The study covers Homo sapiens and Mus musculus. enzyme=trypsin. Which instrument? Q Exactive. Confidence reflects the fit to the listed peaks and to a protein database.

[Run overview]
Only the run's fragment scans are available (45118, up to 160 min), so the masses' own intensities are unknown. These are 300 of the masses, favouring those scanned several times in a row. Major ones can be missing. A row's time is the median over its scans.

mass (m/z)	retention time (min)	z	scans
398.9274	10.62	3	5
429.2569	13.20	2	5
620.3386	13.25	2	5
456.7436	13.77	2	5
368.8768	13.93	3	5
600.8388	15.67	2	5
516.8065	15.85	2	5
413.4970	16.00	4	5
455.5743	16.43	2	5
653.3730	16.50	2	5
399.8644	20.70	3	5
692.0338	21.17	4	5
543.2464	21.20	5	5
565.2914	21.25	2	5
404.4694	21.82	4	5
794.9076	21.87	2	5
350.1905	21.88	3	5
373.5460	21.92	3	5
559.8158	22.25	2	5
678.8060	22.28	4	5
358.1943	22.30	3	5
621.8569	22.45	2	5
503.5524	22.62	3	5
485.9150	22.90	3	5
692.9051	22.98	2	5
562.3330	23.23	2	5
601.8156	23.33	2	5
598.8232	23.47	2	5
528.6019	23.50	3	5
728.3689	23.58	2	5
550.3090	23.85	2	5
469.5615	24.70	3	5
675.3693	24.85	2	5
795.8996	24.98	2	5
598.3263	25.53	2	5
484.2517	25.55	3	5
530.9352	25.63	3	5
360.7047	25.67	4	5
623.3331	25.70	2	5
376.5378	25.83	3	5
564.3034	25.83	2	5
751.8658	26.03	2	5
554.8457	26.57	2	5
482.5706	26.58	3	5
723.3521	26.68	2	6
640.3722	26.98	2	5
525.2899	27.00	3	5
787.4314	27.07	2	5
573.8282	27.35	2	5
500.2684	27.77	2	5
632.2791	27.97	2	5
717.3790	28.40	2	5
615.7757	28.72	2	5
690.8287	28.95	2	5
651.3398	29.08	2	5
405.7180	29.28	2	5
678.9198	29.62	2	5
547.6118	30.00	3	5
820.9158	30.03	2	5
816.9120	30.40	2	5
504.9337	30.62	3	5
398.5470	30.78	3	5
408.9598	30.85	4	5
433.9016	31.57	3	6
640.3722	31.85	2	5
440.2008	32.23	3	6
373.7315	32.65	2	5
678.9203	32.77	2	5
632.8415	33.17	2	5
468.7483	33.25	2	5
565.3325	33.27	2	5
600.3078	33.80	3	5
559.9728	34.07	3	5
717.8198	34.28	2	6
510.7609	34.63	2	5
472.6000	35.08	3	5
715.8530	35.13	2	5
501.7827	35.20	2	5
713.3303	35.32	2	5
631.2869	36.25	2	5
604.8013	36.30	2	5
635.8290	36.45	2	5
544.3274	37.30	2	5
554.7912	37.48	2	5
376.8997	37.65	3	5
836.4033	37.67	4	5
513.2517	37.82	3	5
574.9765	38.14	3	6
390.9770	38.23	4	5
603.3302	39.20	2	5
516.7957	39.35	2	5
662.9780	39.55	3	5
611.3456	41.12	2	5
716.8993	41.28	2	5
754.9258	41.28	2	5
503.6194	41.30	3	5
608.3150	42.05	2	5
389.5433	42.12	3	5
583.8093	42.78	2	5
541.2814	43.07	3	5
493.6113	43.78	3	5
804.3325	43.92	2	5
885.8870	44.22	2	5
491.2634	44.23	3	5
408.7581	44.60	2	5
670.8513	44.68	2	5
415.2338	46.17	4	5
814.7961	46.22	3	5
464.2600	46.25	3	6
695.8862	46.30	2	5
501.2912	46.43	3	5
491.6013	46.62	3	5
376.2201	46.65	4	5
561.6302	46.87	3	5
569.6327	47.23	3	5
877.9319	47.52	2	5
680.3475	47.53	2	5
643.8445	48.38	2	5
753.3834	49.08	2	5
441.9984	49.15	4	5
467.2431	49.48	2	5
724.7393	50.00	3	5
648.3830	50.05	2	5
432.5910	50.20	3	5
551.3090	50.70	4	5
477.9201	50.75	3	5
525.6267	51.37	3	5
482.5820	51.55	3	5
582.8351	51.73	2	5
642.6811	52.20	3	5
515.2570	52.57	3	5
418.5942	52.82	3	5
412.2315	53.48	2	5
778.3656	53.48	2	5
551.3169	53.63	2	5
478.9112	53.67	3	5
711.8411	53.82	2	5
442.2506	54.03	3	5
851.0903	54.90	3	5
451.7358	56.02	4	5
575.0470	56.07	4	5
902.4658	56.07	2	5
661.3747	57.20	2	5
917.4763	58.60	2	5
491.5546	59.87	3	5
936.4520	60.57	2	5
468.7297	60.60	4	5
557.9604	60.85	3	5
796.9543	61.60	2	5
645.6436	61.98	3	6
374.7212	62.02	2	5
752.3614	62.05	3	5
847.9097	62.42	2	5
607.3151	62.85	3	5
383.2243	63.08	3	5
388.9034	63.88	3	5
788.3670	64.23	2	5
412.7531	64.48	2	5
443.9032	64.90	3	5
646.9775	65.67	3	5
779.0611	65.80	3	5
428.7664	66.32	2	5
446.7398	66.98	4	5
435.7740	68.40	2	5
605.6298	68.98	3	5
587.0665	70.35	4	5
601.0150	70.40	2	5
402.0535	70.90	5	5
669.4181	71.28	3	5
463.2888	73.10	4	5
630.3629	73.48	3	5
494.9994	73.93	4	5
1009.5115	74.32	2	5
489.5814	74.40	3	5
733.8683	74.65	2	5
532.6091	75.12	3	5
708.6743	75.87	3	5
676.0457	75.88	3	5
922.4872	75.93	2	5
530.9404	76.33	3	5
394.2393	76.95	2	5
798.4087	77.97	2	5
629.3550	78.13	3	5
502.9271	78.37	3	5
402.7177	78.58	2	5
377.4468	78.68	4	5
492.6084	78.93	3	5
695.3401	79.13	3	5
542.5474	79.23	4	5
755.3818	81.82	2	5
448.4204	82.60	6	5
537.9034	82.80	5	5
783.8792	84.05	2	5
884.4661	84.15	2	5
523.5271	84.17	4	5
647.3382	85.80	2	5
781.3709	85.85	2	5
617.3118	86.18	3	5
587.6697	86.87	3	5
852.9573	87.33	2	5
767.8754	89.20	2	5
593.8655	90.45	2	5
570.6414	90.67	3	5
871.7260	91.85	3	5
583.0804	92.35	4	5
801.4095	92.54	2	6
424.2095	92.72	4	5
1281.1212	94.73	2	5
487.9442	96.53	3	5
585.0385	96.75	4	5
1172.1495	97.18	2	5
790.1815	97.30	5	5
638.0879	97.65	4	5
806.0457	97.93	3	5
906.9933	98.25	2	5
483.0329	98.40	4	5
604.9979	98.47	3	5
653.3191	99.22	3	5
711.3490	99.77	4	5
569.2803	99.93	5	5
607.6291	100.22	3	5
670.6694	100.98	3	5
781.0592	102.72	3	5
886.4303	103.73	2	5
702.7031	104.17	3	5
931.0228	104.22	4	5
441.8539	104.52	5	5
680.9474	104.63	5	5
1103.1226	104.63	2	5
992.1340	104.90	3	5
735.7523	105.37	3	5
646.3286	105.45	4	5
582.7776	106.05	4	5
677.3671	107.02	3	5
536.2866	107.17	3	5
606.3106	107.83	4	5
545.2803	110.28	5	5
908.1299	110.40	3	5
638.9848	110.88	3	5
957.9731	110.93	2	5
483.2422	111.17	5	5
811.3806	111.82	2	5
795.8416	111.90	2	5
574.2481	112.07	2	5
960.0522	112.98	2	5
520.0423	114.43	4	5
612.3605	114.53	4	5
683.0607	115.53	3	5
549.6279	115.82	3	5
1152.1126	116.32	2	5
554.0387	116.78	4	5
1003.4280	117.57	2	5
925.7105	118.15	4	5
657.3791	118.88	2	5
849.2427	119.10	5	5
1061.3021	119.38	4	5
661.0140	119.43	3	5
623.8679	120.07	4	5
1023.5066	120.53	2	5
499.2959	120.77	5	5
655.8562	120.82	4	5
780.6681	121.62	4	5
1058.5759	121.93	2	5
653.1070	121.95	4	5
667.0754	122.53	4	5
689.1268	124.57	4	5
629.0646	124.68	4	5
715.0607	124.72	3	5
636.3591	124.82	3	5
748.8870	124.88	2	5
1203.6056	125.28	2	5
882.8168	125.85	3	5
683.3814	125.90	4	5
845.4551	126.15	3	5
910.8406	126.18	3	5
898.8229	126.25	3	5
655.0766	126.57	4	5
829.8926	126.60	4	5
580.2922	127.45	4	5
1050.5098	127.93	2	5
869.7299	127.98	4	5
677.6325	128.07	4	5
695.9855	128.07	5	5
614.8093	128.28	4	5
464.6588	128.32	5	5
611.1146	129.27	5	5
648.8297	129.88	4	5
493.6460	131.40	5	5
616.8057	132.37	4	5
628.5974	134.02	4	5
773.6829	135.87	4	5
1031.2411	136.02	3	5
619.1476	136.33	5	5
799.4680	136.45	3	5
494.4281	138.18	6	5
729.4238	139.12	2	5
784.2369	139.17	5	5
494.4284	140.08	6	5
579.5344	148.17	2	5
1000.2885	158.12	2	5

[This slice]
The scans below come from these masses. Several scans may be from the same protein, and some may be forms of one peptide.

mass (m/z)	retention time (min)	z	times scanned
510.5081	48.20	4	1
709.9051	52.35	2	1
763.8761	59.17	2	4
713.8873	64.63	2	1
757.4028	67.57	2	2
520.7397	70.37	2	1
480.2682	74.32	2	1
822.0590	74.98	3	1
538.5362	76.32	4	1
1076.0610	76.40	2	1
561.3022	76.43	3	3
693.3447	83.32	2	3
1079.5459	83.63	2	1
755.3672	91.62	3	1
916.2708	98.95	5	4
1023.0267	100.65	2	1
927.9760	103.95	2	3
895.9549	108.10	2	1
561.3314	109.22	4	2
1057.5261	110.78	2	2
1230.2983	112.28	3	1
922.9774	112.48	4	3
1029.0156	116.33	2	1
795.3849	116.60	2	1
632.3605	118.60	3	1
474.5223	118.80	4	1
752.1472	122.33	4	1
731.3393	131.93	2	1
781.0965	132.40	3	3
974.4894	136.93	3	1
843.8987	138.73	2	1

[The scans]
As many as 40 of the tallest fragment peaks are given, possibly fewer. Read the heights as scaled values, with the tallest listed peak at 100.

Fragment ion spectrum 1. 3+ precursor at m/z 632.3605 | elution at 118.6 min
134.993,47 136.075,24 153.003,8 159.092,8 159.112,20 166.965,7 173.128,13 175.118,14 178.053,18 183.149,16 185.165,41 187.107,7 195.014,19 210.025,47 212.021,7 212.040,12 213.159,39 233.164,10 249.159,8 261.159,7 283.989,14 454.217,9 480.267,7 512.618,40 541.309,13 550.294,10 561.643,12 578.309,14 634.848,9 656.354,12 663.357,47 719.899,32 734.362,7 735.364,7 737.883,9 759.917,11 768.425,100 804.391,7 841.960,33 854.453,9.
Peak labels: y1 at 175.118, y10^2 at 578.309, y11^2 at 634.848, y12^2 at 663.357, y13^2 at 719.899, y14^2 at 768.425, y14^3 at 512.618, y15^2 at 841.960, y15^3 at 561.643, b2 at 213.159, y14-NH3^2 at 759.917, a2 at 185.165, int(LF-CO) at 233.164, int(LF) at 261.159, Y immonium at 136.075
Putative peptide: VLFPLGLGHAAEYVRPR [strong]
Source protein: Ubiquinone biosynthesis monooxygenase COQ6, mitochondrial (COQ6, Q9Y2Z9)

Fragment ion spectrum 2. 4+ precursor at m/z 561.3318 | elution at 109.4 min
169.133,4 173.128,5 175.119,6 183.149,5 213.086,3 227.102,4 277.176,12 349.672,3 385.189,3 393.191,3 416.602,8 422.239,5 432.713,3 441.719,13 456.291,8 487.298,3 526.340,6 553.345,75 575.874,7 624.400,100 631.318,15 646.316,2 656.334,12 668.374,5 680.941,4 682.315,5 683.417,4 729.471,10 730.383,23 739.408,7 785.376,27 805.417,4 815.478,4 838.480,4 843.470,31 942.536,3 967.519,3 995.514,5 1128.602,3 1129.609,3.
Peak labels: y1 at 175.119, y8^3 at 277.176, b6 at 631.318, b7 at 730.383, b8 at 843.470, b9 at 942.536, a8 at 815.478
Putative peptide: MALAMLVLVVSPWSAARGVLR via the M+2 peak [very weak]
Source protein: Large ribosomal subunit protein bL32m (MRPL32, Q9BYC8), if the peptide is right

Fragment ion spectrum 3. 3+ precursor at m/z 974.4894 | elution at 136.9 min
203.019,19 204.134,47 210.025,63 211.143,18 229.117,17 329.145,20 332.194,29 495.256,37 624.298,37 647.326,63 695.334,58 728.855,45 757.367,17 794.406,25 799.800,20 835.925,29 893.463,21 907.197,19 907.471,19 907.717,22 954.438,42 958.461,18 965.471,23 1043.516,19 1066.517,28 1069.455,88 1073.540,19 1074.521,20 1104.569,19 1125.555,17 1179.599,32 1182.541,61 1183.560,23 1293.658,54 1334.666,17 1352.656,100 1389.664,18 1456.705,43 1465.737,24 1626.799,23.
Peak labels: y2 at 204.134, y3 at 332.194, y4 at 495.256, y5 at 624.298, y6 at 695.334, y7 at 794.406, y8 at 954.438, y9 at 1069.455, y10 at 1182.541, y12 at 1352.656, y13 at 1465.737, y18^2 at 1043.516, b9 at 965.471, b10 at 1066.517, b11 at 1179.599, b12 at 1293.658, b12^2 at 647.326, b13 at 1456.705, b13^2 at 728.855, b15 at 1626.799, int(LD) at 229.117
Putative peptide: ALESAVQHETLNYIGLLDC(+57.02)VAEYQGK [strong]
Source protein: Mitochondrial genome maintenance exonuclease 1 (MGME1, Q9BQP7)

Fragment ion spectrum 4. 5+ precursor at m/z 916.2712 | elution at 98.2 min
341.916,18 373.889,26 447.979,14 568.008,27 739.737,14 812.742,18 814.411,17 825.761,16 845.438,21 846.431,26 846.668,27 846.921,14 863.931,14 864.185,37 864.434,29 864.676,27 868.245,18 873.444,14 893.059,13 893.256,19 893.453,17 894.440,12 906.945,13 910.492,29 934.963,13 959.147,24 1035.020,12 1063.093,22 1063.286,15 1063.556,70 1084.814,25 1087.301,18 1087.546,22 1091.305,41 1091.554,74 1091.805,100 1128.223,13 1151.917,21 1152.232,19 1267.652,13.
Peak labels: no ion series assigned
Putative peptide: none found

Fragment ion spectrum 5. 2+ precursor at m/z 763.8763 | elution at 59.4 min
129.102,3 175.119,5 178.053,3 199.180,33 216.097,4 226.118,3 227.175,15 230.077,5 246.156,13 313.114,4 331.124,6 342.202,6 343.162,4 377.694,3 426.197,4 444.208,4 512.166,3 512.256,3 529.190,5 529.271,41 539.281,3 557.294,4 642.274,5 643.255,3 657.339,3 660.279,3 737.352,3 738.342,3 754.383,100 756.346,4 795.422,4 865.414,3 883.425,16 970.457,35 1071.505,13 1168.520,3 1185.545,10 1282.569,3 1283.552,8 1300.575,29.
Peak labels: y1 at 175.119, y2 at 246.156, y5 at 529.271, y7 at 754.383, y7^2 at 377.694, y8 at 883.425, y9 at 970.457, y10 at 1071.505, y11 at 1185.545, y12 at 1300.575, b2 at 227.175, b3 at 342.202, b5 at 557.294, y7-NH3 at 737.352, y8-H2O at 865.414, y11-NH3 at 1168.520, y12-H2O at 1282.569, y12-NH3 at 1283.552, y12-NH3^2 at 642.274, b5-H2O at 539.281, b7-NH3 at 756.346, a2 at 199.180, int(NT) at 216.097, int(PQ) at 226.118, int(DN) at 230.077, int(DNT-H2O) at 313.114, int(DNT) at 331.124, int(LDN) at 343.162, int(LDNT) at 444.208
Putative peptide: ILDNTSEPQPGEAR [very strong]
Source protein: Carnitine O-palmitoyltransferase 1, liver isoform (CPT1A, P50416)

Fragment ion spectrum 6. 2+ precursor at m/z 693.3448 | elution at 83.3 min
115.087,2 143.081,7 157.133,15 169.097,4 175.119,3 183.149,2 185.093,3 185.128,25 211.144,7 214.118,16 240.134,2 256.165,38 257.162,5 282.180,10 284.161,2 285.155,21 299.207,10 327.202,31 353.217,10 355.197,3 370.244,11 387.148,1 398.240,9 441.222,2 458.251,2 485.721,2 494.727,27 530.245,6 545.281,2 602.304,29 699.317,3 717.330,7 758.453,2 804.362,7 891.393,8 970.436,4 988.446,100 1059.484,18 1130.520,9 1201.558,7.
Peak labels: y1 at 175.119, y14 at 988.446, y14^2 at 494.727, y15 at 1059.484, y15^2 at 530.245, y16 at 1130.520, b2 at 143.081, b3 at 256.165, b4 at 327.202, b5 at 398.240, y14-H2O at 970.436, y14-H2O^2 at 485.721, a2 at 115.087, a4 at 299.207, a5 at 370.244, int(AL-CO) at 157.133, int(AL) at 185.128, int(AAA) at 214.118
Putative peptide: AALAAAGGAGGGGGGAGSR [strong]
Source protein: Coiled-coil domain-containing protein 85C (Ccdc85c, E9Q6B2, Mus musculus)

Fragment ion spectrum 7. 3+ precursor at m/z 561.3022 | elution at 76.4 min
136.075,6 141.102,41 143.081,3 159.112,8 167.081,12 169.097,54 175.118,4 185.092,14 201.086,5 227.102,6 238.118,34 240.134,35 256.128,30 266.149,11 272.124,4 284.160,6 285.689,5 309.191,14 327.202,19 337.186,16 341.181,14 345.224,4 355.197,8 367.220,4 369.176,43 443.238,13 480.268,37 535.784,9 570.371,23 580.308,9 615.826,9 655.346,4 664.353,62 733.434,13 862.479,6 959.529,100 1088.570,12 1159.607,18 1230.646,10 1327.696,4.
Peak labels: y1 at 175.118, y3 at 345.224, y5 at 570.371, y5^2 at 285.689, y6 at 733.434, y6^2 at 367.220, y7 at 862.479, y8 at 959.529, y8^2 at 480.268, y9 at 1088.570, y10 at 1159.607, y10^2 at 580.308, y11 at 1230.646, y11^2 at 615.826, y12 at 1327.696, y12^2 at 664.353, b2 at 169.097, b3 at 256.128, b4 at 355.197, y9-H2O^2 at 535.784, y12-H2O^2 at 655.346, b3-H2O at 238.118, b4-H2O at 337.186, a2 at 141.102, a4 at 327.202, int(AA) at 143.081, int(PS-H2O) at 167.081, int(PS) at 185.092, int(AE) at 201.086, int(EP) at 227.102, int(PAA) at 240.134, int(PSV-H2O) at 266.149, int(AAE) at 272.124, int(PSV) at 284.160, int(PAAE) at 369.176, Y immonium at 136.075
Putative peptide: APSVPAAEPEYPKGIR [very strong]
Source protein: Adenylate kinase 2, mitochondrial (AK2, P54819)

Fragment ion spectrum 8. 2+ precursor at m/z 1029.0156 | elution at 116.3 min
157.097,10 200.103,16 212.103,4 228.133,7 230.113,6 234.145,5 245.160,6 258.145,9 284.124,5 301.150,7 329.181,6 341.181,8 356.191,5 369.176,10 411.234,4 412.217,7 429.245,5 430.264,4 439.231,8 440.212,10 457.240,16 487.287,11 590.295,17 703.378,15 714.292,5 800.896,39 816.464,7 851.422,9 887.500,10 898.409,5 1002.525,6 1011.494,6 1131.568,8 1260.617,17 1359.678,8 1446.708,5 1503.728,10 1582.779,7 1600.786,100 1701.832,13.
Peak labels: y2 at 234.145, y4 at 430.264, y5 at 487.287, y6 at 590.295, y7 at 703.378, y8 at 816.464, y9 at 887.500, y10 at 1002.525, y11 at 1131.568, y12 at 1260.617, y13 at 1359.678, y14 at 1446.708, y15 at 1503.728, y16 at 1600.786, y16^2 at 800.896, y17 at 1701.832, y17^2 at 851.422, b2 at 157.097, b3 at 228.133, b4 at 356.191, b5 at 457.240, y16-H2O at 1582.779, b5-H2O at 439.231, b5-NH3 at 440.212, a5 at 429.245, int(AQ) at 200.103, int(QT-H2O) at 212.103, int(QT) at 230.113, int(AQT) at 301.150, int(PGSV) at 341.181
Putative peptide: GVAQTPGSVEEDALLCGPVSK [very strong]
Source protein: Mitochondrial genome maintenance exonuclease 1 (MGME1, Q9BQP7)

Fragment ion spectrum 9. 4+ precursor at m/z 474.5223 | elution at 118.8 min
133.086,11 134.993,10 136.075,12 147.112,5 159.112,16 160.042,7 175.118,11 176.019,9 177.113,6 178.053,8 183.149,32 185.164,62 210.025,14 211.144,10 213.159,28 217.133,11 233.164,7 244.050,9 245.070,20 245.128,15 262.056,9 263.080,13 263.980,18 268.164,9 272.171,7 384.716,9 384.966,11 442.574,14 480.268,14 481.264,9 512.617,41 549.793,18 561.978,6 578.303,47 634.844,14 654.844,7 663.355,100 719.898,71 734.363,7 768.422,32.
The same neutral mass as scan 1, in a different charge state and at about the same time. The peaks in common include scan 1's b2, y1, y10^2, y11^2, y12^2, y13^2, y14^2 and y14^3.
Peak labels: y1 at 175.118, y2 at 272.171, y8^2 at 481.264, y9^2 at 549.793, y10^2 at 578.303, y11^2 at 634.844, y12^2 at 663.355, y12^3 at 442.574, y13^2 at 719.898, y13^3 at 480.268, y14^2 at 768.422, y14^3 at 512.617, y14^4 at 384.716, b2 at 213.159, y12-NH3^2 at 654.844, a2 at 185.164, int(PL-CO) at 183.149, int(PL) at 211.144, int(FP-CO) at 217.133, int(FP) at 245.128, int(PLG) at 268.164, Y immonium at 136.075, y14^4 13C at 384.966
Putative peptide: VLFPLGLGHAAEYVRPR [very strong]
Source protein: Ubiquinone biosynthesis monooxygenase COQ6, mitochondrial (COQ6, Q9Y2Z9)

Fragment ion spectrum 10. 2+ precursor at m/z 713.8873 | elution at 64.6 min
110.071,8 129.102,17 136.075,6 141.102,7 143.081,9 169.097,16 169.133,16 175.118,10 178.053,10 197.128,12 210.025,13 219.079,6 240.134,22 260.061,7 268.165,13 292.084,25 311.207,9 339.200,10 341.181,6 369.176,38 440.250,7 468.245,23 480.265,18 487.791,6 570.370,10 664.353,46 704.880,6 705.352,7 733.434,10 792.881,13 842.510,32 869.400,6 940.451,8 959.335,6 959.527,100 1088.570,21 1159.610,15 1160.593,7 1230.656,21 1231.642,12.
Relative to scan 7, this peptide measures about 255.12 Da lighter. Recurring here: that scan's y5, y6, y8, y8^2, y9, y10, y11 and y12^2.
Peak labels: y1 at 175.118, y5 at 570.370, y6 at 733.434, y8 at 959.527, y8^2 at 480.265, y9 at 1088.570, y10 at 1159.610, y11 at 1230.656, y12^2 at 664.353, b2 at 197.128, b3 at 268.165, b4 at 339.200, b5 at 468.245, a2 at 169.133, a4 at 311.207, a5 at 440.250, precursor-H2O^2 at 704.880, int(PA-CO) at 141.102, int(AA) at 143.081, int(PA) at 169.097, int(PAA) at 240.134, int(PAAE) at 369.176, Y immonium at 136.075
Putative peptide: VPAAEPEYPKGIR [very strong]
Source protein: Adenylate kinase 2, mitochondrial (AK2, P54819)

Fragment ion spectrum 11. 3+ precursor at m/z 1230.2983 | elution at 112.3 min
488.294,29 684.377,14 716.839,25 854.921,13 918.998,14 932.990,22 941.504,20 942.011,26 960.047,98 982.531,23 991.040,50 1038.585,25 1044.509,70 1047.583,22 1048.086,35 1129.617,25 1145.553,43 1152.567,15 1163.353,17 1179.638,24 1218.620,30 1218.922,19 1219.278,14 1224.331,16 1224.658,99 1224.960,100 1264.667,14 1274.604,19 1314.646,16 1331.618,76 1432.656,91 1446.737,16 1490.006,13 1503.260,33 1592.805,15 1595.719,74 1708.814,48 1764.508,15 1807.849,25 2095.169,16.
Peak labels: y4 at 488.294, y9 at 1044.509, y10 at 1145.553, y11 at 1274.604, y12 at 1331.618, y13 at 1432.656, y13^2 at 716.839, y14 at 1595.719, y15 at 1708.814, y15^2 at 854.921, y28^2 at 1503.260, b6 at 684.377, b18^2 at 941.504, b19^2 at 991.040, b20^2 at 1047.583, b22^2 at 1179.638, b12-NH3 at 1224.658, b18-NH3^2 at 932.990, b19-NH3^2 at 982.531, b20-H2O^2 at 1038.585, b30-NH3^2 at 1592.805, b18^2 13C at 942.011, b20^2 13C at 1048.086
Putative peptide: QIGKQEGGPFKAPTIETVVLYTGETPSEQDQGKR [strong]
Source protein: Large ribosomal subunit protein bL32m (MRPL32, Q9BYC8)

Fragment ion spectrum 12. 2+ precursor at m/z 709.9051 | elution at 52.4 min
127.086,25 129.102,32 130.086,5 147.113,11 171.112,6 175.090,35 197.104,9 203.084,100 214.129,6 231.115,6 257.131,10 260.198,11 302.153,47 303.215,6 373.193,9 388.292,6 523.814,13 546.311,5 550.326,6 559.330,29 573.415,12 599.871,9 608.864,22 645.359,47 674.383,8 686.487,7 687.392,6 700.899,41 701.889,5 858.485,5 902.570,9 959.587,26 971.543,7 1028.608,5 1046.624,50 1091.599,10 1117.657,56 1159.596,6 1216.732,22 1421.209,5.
Peak labels: y1 at 147.113, y2 at 260.198, y3 at 388.292, y5 at 573.415, y6 at 686.487, y8 at 902.570, y9 at 959.587, y10 at 1046.624, y10^2 at 523.814, y11 at 1117.657, y11^2 at 559.330, y12 at 1216.732, y12^2 at 608.864, y13^2 at 674.383, b2 at 203.084, b3 at 302.153, b4 at 373.193, b12 at 1159.596, y1-H2O at 129.102, y1-NH3 at 130.086, y10-H2O at 1028.608, y11-H2O^2 at 550.326, y12-H2O^2 at 599.871, a2 at 175.090, precursor-H2O^2 at 700.899, int(VA) at 171.112, int(MV) at 231.115
Putative peptide: AMVASGSELGKKLK [very strong]
Source protein: Adenylate kinase 2, mitochondrial (AK2, P54819)

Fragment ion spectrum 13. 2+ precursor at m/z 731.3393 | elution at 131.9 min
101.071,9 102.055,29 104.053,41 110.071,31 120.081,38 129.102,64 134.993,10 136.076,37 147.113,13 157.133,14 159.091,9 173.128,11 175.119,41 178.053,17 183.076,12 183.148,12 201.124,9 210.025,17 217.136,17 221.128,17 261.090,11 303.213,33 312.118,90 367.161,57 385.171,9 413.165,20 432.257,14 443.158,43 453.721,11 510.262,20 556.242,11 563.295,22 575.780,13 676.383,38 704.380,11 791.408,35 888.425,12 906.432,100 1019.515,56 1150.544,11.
Peak labels: y1 at 175.119, y2 at 303.213, y3 at 432.257, y4 at 563.295, y5 at 676.383, y6 at 791.408, y7 at 906.432, y7^2 at 453.721, y8 at 1019.515, y8^2 at 510.262, y9^2 at 575.780, b2 at 183.076, b3 at 312.118, b4 at 443.158, b5 at 556.242, y7-H2O at 888.425, int(EM) at 261.090, Q immonium at 101.071, E immonium at 102.055, M immonium at 104.053
Putative peptide: (-17.03)-QAEMLDDLMEKR [very strong]
Source protein: Adenylate kinase 2, mitochondrial (AK2, P54819)

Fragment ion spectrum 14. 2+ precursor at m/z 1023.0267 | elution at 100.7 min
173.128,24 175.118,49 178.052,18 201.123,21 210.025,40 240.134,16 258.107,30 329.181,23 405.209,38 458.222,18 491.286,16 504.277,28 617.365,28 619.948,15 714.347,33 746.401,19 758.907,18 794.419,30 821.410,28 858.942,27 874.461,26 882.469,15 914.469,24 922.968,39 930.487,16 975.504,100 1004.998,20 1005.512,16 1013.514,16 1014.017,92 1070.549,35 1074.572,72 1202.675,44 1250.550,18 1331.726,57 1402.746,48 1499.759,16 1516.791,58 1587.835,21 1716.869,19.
Peak labels: y1 at 175.118, y3 at 405.209, y4 at 504.277, y5 at 617.365, y6 at 746.401, y7 at 874.461, y8 at 975.504, y9 at 1074.572, y10 at 1202.675, y11 at 1331.726, y12 at 1402.746, y13 at 1516.791, y13^2 at 758.907, y14 at 1587.835, y14^2 at 794.419, y15 at 1716.869, y15^2 at 858.942, y16^2 at 922.968, b2 at 201.123, b3 at 329.181, b4 at 458.222, b7 at 714.347, b10 at 1070.549, y13-NH3 at 1499.759, y16-NH3^2 at 914.469, a2 at 173.128, precursor-H2O^2 at 1014.017, int(QE) at 258.107
Putative peptide: SLQEANAEKVTQEIVTER [very strong]
Source protein: Desmoglein-2 (DSG2, Q14126)

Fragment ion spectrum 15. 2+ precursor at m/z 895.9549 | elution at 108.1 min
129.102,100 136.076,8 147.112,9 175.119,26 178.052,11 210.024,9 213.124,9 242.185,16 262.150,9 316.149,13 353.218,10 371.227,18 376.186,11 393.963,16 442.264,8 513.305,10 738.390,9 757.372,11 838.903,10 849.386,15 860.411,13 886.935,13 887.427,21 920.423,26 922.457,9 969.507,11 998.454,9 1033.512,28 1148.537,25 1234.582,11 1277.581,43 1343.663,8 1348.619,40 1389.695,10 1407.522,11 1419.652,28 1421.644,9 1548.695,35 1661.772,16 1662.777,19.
Peak labels: y1 at 147.112, y11 at 1348.619, y13 at 1548.695, y14 at 1661.772, b2 at 242.185, b4 at 442.264, y1-H2O at 129.102, precursor-NH3^2 at 886.935, y14 13C at 1662.777
Putative peptide: KLAEEKAMEIEEQNK via the M+1 peak [weak]
Source protein: Dynein axonemal heavy chain 10 (DNAH10, Q8IVF4), if the peptide is right

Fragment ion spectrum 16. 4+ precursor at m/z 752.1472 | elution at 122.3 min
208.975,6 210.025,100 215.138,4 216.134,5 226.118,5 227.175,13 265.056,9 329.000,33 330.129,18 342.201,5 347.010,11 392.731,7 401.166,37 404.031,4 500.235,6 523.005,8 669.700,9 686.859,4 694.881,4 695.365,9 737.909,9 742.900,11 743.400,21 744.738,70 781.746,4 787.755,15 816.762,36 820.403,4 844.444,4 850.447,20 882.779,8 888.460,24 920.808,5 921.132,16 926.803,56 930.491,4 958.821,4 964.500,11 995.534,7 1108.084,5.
Peak labels: y6^2 at 392.731, y19^3 at 669.700, y21^3 at 744.738, y22^3 at 787.755, y23^3 at 816.762, y24^3 at 850.447, y25^3 at 888.460, y26^3 at 926.803, y27^3 at 964.500, b2 at 227.175, b3 at 342.201, y19-NH3^2 at 995.534, y21-NH3^2 at 1108.084, int(LT) at 215.138, int(PQ) at 226.118
Putative peptide: ILDNTSEPQPGEARLAALTAGDRVPWAR via the M+1 peak [moderate]
Source protein: Carnitine O-palmitoyltransferase 1, liver isoform (CPT1A, P50416), if the peptide is right

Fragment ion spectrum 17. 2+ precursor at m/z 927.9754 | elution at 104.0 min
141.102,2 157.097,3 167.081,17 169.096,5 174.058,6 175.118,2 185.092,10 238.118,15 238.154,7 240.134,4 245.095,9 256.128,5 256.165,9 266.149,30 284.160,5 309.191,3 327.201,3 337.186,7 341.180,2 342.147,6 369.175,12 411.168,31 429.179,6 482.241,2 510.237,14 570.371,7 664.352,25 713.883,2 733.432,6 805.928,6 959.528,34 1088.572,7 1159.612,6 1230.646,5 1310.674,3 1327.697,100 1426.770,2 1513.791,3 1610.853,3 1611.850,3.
Relative to scan 7, the neutral mass is about 173.05 Da heavier. The peaks in common include scan 7's y5, y6, y8, y9, y10, y11, y12 and y12^2. Shifted by that mass: that scan's b2 to 342.147 (b3 here), b3 to 429.179 (b4 here).
Peak labels: y1 at 175.118, y5 at 570.371, y6 at 733.432, y8 at 959.528, y9 at 1088.572, y10 at 1159.612, y11 at 1230.646, y12 at 1327.697, y12^2 at 664.352, y13 at 1426.770, y13^2 at 713.883, y14 at 1513.791, y15 at 1610.853, y15^2 at 805.928, b1 at 174.058, b2 at 245.095, b3 at 342.147, b4 at 429.179, y12-NH3 at 1310.674, b4-H2O at 411.168, b5-H2O at 510.237, int(AP-CO) at 141.102, int(PS-CO) at 157.097, int(PS-H2O) at 167.081, int(AP) at 169.096, int(PS) at 185.092, int(APS-H2O) at 238.118, int(PAA) at 240.134, int(APS) at 256.128, int(PSV-H2O) at 266.149, int(PSV) at 284.160, int(PAAE) at 369.175, y15 13C at 1611.850
Putative peptide: (+42.01)-MAPSVPAAEPEYPKGIR [very strong]
Source protein: Adenylate kinase 2, mitochondrial (AK2, P54819)

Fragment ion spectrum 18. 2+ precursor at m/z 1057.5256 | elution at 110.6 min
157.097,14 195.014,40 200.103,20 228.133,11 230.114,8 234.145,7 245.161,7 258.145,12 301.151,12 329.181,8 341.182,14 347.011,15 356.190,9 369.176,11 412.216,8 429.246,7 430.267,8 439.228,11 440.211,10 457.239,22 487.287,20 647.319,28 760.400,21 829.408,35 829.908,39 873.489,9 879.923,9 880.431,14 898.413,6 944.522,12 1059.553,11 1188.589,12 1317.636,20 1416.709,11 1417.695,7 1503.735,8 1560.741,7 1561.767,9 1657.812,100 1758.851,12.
Relative to scan 8, the neutral mass is about 57.02 Da heavier. Recurring here: that scan's b2, b3, b4, b5, y2, y4 and y5. Shifted by that mass: scan 8's y6 to 647.319, y7 to 760.400, y8 to 873.489, y9 to 944.522, y10 to 1059.553.
Peak labels: y2 at 234.145, y4 at 430.267, y5 at 487.287, y6 at 647.319, y7 at 760.400, y8 at 873.489, y9 at 944.522, y10 at 1059.553, y11 at 1188.589, y12 at 1317.636, y13 at 1416.709, y14 at 1503.735, y15 at 1560.741, y16 at 1657.812, y16^2 at 829.408, y17 at 1758.851, y17^2 at 879.923, b2 at 157.097, b3 at 228.133, b4 at 356.190, b5 at 457.239, b5-H2O at 439.228, b5-NH3 at 440.211, a5 at 429.246, int(AQ) at 200.103, int(QT) at 230.114, int(AQT) at 301.151, int(PGSV) at 341.182, y16^2 13C at 829.908, y17^2 13C at 880.431
Putative peptide: GVAQTPGSVEEDALLC(+57.02)GPVSK [very strong]
Source protein: Mitochondrial genome maintenance exonuclease 1 (MGME1, Q9BQP7)

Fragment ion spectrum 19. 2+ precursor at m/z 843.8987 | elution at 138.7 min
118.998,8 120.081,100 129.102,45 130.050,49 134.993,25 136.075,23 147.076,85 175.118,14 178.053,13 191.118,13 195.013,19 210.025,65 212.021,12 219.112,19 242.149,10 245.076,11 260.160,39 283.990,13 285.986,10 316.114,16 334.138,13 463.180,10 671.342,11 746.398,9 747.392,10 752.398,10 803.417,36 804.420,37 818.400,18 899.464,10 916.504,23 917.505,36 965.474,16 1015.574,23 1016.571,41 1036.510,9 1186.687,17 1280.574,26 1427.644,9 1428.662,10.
Peak labels: y1 at 147.076, y2 at 260.160, b2 at 219.112, b3 at 334.138, b4 at 463.180, b8 at 965.474, b9 at 1036.510, b11 at 1280.574, b12 at 1427.644, y1-NH3 at 130.050, y2-H2O at 242.149, y7-NH3 at 818.400, a2 at 191.118, int(DE) at 245.076, int(ADE) at 316.114, F immonium at 120.081
Putative peptide: FADEFNKLAEDFLQ [strong]
Source protein: Serine hydrolase BPHL (BPHL, Q86WA6)

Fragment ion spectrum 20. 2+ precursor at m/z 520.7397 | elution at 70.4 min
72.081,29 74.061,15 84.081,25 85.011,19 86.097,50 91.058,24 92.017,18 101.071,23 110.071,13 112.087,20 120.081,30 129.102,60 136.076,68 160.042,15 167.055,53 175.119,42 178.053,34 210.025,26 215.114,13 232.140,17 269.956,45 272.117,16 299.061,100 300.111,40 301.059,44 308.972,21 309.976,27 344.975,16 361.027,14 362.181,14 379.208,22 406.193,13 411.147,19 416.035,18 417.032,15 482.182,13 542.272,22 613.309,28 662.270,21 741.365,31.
Peak labels: y1 at 175.119, y2 at 232.140, y3 at 379.208, y4 at 542.272, y5 at 613.309, y6 at 741.365, b2 at 300.111, b5 at 662.270, y2-NH3 at 215.114, y3-NH3 at 362.181, b3-NH3 at 411.147, b4-NH3 at 482.182, a2 at 272.117, Q immonium at 101.071, R-NH3 immonium at 112.087, F immonium at 120.081, Y immonium at 136.076
Putative peptide: C(+39.99)RQAYFGR [moderate]
Source protein: Carnitine O-palmitoyltransferase 1, liver isoform (CPT1A, P50416), if the peptide is right

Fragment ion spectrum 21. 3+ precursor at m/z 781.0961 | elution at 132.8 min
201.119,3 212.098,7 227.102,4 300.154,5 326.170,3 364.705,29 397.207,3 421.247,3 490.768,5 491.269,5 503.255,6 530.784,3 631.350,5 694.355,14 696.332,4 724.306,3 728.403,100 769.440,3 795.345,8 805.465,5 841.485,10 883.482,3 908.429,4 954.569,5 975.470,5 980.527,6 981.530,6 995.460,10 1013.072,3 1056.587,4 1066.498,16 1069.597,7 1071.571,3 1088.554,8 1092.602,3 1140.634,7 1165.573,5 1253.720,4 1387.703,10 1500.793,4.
Peak labels: y5 at 631.350, b10 at 1069.597, b11 at 1140.634
Putative peptide: LDGGLDKLKEATIQLDELNQK [weak]
Source protein: Dynein axonemal heavy chain 10 (DNAH10, Q8IVF4), if the peptide is right

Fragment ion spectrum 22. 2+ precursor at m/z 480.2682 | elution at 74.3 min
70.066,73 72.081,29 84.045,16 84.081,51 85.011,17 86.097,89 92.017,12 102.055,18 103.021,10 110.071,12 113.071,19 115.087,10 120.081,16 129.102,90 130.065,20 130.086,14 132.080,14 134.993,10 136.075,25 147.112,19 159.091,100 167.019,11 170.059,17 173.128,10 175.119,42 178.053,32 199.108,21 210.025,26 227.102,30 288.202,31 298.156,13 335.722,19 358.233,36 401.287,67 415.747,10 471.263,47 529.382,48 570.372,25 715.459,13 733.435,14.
Peak labels: y1 at 175.119, y2 at 288.202, y3 at 401.287, y4 at 529.382, y5 at 715.459, y5^2 at 358.233, y6^2 at 415.747, a1 at 102.055, precursor-H2O^2 at 471.263, E-H2O immonium at 84.045, K-NH3 immonium at 84.081, L/I immonium at 86.097, W immonium at 159.091
Putative peptide: EDWKIIR [strong]

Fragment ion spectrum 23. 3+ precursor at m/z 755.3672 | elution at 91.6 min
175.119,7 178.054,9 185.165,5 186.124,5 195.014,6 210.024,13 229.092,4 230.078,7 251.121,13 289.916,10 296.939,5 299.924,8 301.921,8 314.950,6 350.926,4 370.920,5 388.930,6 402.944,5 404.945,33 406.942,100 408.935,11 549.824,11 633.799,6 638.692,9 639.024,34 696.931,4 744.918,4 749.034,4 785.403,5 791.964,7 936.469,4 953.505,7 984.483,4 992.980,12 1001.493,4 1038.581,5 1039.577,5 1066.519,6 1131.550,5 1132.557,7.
Peak labels: y1 at 175.119, y6 at 785.403, y8 at 1001.493, y17^2 at 992.980, y18^2 at 1066.519, y17-NH3^2 at 984.483, a2 at 251.121, precursor-H2O^3 at 749.034
Putative peptide: MFNTSRIPGEETDTIQHMR via the M+1 peak [moderate]
Source protein: Carnitine O-palmitoyltransferase 1, liver isoform (CPT1A, P50416), if the peptide is right

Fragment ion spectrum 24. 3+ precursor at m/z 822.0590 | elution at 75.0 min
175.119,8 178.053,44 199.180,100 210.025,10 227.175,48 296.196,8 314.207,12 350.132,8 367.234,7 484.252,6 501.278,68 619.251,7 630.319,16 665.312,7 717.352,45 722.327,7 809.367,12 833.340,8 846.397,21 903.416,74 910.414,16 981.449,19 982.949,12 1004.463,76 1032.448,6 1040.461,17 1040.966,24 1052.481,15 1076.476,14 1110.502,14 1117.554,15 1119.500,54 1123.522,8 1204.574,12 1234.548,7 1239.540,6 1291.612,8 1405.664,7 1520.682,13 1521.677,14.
Peak labels: no ion series assigned
Putative peptide: no peptide assigned

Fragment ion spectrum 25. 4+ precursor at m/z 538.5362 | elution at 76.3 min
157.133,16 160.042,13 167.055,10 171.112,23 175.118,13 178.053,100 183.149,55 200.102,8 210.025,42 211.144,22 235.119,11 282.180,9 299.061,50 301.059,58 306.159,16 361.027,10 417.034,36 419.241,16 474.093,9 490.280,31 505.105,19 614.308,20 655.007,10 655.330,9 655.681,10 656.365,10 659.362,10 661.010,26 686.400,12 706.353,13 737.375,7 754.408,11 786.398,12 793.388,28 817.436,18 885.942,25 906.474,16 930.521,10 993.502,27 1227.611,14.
Peak labels: y1 at 175.118, y2 at 306.159, y3 at 419.241, y4 at 490.280, y6 at 706.353, y7 at 793.388, y8 at 906.474, y9 at 993.502, y11 at 1227.611, y11^2 at 614.308, y14^2 at 786.398, y16^2 at 885.942, y18^3 at 661.010, b2 at 171.112, int(PIA) at 282.180
Putative peptide: AVPIAQKSEPHSLSSEALMR [very strong]
Source protein: Diablo IAP-binding mitochondrial protein (DIABLO, Q9NR28)

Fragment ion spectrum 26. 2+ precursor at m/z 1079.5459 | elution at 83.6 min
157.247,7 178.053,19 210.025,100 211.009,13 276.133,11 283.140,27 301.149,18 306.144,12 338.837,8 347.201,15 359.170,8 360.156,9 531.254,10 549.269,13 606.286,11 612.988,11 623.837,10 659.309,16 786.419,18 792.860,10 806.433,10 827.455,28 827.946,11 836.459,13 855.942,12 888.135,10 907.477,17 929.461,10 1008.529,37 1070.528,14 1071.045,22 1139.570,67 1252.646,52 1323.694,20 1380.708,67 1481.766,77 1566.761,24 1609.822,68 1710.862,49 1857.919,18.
Peak labels: y3 at 347.201, y7 at 806.433, y8 at 907.477, y9 at 1008.529, y10 at 1139.570, y11 at 1252.646, y12 at 1323.694, y13 at 1380.708, y14 at 1481.766, y16 at 1609.822, y17 at 1710.862, y17^2 at 855.942, y18 at 1857.919, y18^2 at 929.461, b3 at 301.149, b5 at 549.269, b6 at 606.286, b3-H2O at 283.140, b5-H2O at 531.254, b7-H2O at 659.309, precursor-H2O^2 at 1070.528, precursor-NH3^2 at 1071.045, int(QF) at 276.133, int(FTG) at 306.144
Putative peptide: ATQFTGATGAIMTTETTKTAR [very strong]
Source protein: Desmoglein-2 (DSG2, Q14126)

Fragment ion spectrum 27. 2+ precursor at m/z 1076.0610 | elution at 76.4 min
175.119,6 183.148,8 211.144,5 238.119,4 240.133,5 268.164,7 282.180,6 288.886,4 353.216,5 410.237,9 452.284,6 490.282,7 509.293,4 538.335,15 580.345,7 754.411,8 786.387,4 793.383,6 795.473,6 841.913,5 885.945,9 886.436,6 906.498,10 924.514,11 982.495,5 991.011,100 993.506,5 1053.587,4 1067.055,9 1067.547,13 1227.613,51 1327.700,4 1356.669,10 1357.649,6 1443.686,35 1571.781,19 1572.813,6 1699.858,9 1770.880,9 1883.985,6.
The same neutral mass as scan 25, in a different charge state and at about the same time. Recurring here: scan 25's y1, y4, y7, y9, y11, y14^2 and y16^2.
Peak labels: y1 at 175.119, y4 at 490.282, y7 at 793.383, y9 at 993.506, y11 at 1227.613, y12 at 1356.669, y13 at 1443.686, y14 at 1571.781, y14^2 at 786.387, y15 at 1699.858, y16 at 1770.880, y16^2 at 885.945, y17 at 1883.985, y18^2 at 991.011, b3 at 268.164, b5 at 452.284, b6 at 580.345, b8 at 795.473, b9 at 924.514, y15-NH3^2 at 841.913, y18-NH3^2 at 982.495, b9-H2O at 906.498, precursor-H2O^2 at 1067.055, precursor-NH3^2 at 1067.547, int(PI-CO) at 183.148, int(PI) at 211.144, int(PIA) at 282.180, int(PIAQ) at 410.237, int(PIAQK) at 538.335
Putative peptide: AVPIAQKSEPHSLSSEALMR [very strong]
Source protein: Diablo IAP-binding mitochondrial protein (DIABLO, Q9NR28)

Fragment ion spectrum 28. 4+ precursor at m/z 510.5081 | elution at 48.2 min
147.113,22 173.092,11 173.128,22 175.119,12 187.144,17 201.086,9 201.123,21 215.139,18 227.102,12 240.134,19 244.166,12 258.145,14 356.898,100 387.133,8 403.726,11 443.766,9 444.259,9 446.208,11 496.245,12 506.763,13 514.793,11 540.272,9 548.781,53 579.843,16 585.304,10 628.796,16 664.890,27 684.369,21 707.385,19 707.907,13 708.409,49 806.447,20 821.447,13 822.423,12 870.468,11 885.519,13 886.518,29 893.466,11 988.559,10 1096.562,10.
Peak labels: y1 at 147.113, y7 at 870.468, y9 at 1096.562, y9^2 at 548.781, y10^2 at 628.796, b6 at 684.369, y2-NH3 at 258.145, y9-NH3^2 at 540.272, int(C(+57.02)PE) at 387.133
Putative peptide: VKNNIDVC(+57.02)PEC(+57.02)GHLKQK [strong]
Source protein: Large ribosomal subunit protein bL32m (MRPL32, Q9BYC8)

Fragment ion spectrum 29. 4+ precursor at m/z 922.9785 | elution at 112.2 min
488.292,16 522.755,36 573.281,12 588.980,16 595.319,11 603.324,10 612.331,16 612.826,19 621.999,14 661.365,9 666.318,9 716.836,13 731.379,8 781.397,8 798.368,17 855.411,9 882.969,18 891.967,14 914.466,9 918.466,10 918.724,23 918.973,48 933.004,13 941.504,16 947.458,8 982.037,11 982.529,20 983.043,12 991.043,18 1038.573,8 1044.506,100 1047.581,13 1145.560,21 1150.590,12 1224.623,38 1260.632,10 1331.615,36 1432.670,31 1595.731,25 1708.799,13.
Same neutral mass as scan 11, at another charge and at about the same time. The peaks in common include that scan's y4, y9, y10, y12, y13, y13^2, y14 and y15.
Peak labels: y4 at 488.292, y5 at 603.324, y6 at 731.379, y8 at 947.458, y9 at 1044.506, y9^2 at 522.755, y10 at 1145.560, y10^2 at 573.281, y12 at 1331.615, y12^2 at 666.318, y13 at 1432.670, y13^2 at 716.836, y14 at 1595.731, y14^2 at 798.368, y15 at 1708.799, y22^2 at 1224.623, b17^2 at 891.967, b18^2 at 941.504, b19^2 at 991.043, b20^2 at 1047.581, b8-NH3 at 781.397, b12-H2O^2 at 612.331, b12-NH3^2 at 612.826, b17-H2O^2 at 882.969, b18-NH3^2 at 933.004, b19-H2O^2 at 982.037, b19-NH3^2 at 982.529, b20-H2O^2 at 1038.573, precursor-H2O^4 at 918.466, precursor-NH3^4 at 918.724, precursor-NH3^4 13C at 918.973
Putative peptide: QIGKQEGGPFKAPTIETVVLYTGETPSEQDQGKR [strong]
Source protein: Large ribosomal subunit protein bL32m (MRPL32, Q9BYC8)

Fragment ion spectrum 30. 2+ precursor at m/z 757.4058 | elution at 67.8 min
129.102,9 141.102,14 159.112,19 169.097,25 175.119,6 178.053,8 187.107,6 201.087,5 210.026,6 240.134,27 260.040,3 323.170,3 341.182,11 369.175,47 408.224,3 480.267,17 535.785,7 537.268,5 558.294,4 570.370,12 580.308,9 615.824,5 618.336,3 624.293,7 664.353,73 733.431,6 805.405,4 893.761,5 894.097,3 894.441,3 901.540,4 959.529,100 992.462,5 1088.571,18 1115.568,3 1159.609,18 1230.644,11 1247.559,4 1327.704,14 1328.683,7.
Against scan 10, the neutral mass is about 87.04 Da heavier. The peaks in common include scan 10's y5, y6, y8, y8^2, y9, y10, y11 and y12^2.
Peak labels: y1 at 175.119, y5 at 570.370, y6 at 733.431, y8 at 959.529, y8^2 at 480.267, y9 at 1088.571, y10 at 1159.609, y10^2 at 580.308, y11 at 1230.644, y11^2 at 615.824, y12 at 1327.704, y12^2 at 664.353, b2 at 187.107, y9-H2O^2 at 535.785, b2-H2O at 169.097, b5-H2O at 408.224, b6-H2O at 537.268, a2 at 159.112, int(AE) at 201.087, int(PAA) at 240.134, int(PAAE) at 369.175
Putative peptide: SVPAAEPEYPKGIR [very strong]
Source protein: Adenylate kinase 2, mitochondrial (AK2, P54819)

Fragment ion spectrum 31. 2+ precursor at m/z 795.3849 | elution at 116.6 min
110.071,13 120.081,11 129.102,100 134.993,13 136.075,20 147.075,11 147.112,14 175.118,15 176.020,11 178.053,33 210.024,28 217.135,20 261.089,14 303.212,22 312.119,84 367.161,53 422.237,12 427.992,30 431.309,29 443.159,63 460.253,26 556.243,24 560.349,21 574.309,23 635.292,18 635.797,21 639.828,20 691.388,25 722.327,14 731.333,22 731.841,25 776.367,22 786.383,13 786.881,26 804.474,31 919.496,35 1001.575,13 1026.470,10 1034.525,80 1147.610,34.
Compared with scan 13, the neutral mass is about 128.09 Da heavier. The peaks in common include that scan's b3, b4 and b5. Moved by the same mass: that scan's y1 to 303.212 (y2 here), y2 to 431.309 (y3 here), y3 to 560.349 (y4 here), y4 to 691.388 (y5 here), y5 to 804.474 (y6 here).
Peak labels: y1 at 147.112, y2 at 303.212, y3 at 431.309, y4 at 560.349, y5 at 691.388, y6 at 804.474, y7 at 919.496, y7^2 at 460.253, y8 at 1034.525, y9 at 1147.610, y9^2 at 574.309, y10^2 at 639.828, b3 at 312.119, b4 at 443.159, b5 at 556.243, b12^2 at 722.327, y1-H2O at 129.102, precursor-H2O^2 at 786.383, int(EM) at 261.089
Putative peptide: (-17.03)-QAEMLDDLMEKRK [very strong]
Source protein: Adenylate kinase 2, mitochondrial (AK2, P54819)

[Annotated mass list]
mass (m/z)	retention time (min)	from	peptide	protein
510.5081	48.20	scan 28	VKNNIDVC(+57.02)PEC(+57.02)GHLKQK	MRPL32
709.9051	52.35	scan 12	AMVASGSELGKKLK	AK2
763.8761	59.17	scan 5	ILDNTSEPQPGEAR	CPT1A
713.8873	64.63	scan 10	VPAAEPEYPKGIR	AK2
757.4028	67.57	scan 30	SVPAAEPEYPKGIR	AK2
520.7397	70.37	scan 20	C(+39.99)RQAYFGR (uncertain)	CPT1A, if the peptide is right
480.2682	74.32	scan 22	EDWKIIR	-
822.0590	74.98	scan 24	unassigned	-
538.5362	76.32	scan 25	AVPIAQKSEPHSLSSEALMR	DIABLO
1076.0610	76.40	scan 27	AVPIAQKSEPHSLSSEALMR	DIABLO
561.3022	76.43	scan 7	APSVPAAEPEYPKGIR	AK2
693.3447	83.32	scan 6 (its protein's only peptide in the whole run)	AALAAAGGAGGGGGGAGSR	Ccdc85c (rests on one peptide)
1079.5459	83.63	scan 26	ATQFTGATGAIMTTETTKTAR	DSG2
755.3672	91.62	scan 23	MFNTSRIPGEETDTIQHMR via the M+1 peak (uncertain)	CPT1A, if the peptide is right
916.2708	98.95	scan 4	unassigned	-
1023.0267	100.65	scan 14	SLQEANAEKVTQEIVTER	DSG2
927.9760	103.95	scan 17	(+42.01)-MAPSVPAAEPEYPKGIR	AK2
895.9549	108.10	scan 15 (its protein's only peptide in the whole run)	KLAEEKAMEIEEQNK via the M+1 peak (uncertain)	DNAH10, if the peptide is right (rests on one peptide)
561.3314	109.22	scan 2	MALAMLVLVVSPWSAARGVLR via the M+2 peak (only a guess)	MRPL32, if the peptide is right
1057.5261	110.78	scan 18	GVAQTPGSVEEDALLC(+57.02)GPVSK	MGME1
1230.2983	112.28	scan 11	QIGKQEGGPFKAPTIETVVLYTGETPSEQDQGKR	MRPL32
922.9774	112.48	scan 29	QIGKQEGGPFKAPTIETVVLYTGETPSEQDQGKR	MRPL32
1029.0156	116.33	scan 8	GVAQTPGSVEEDALLCGPVSK	MGME1
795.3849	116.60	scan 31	(-17.03)-QAEMLDDLMEKRK	AK2
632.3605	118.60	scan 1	VLFPLGLGHAAEYVRPR	COQ6
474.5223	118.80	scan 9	VLFPLGLGHAAEYVRPR	COQ6
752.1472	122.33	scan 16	ILDNTSEPQPGEARLAALTAGDRVPWAR via the M+1 peak (uncertain)	CPT1A, if the peptide is right
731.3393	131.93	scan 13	(-17.03)-QAEMLDDLMEKR	AK2
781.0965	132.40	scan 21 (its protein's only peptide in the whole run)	LDGGLDKLKEATIQLDELNQK (uncertain)	DNAH10, if the peptide is right (rests on one peptide)
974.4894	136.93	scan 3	ALESAVQHETLNYIGLLDC(+57.02)VAEYQGK	MGME1
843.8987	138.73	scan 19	FADEFNKLAEDFLQ	BPHL

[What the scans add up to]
- Scans 3, 8 and 18: 2 peptides of Mitochondrial genome maintenance exonuclease 1 (MGME1, Q9BQP7). These scans cover residues 64-84 and 221-246 of its 344 residues.
- Scans 7, 10, 12, 13, 17, 30 and 31: 7 peptides of Adenylate kinase 2, mitochondrial (AK2, P54819). These scans cover residues 1-17, 52-65 and 107-119 of its 239 residues.
- Scans 11, 28 and 29: 2 peptides of Large ribosomal subunit protein bL32m (MRPL32, Q9BYC8). These scans cover residues 103-119 and 140-173 of its 188 residues. Scan 2 may belong here too.
- Scans 14 and 26: 2 peptides of Desmoglein-2 (DSG2, Q14126). These scans cover residues 729-749 and 893-910 of its 1118 residues.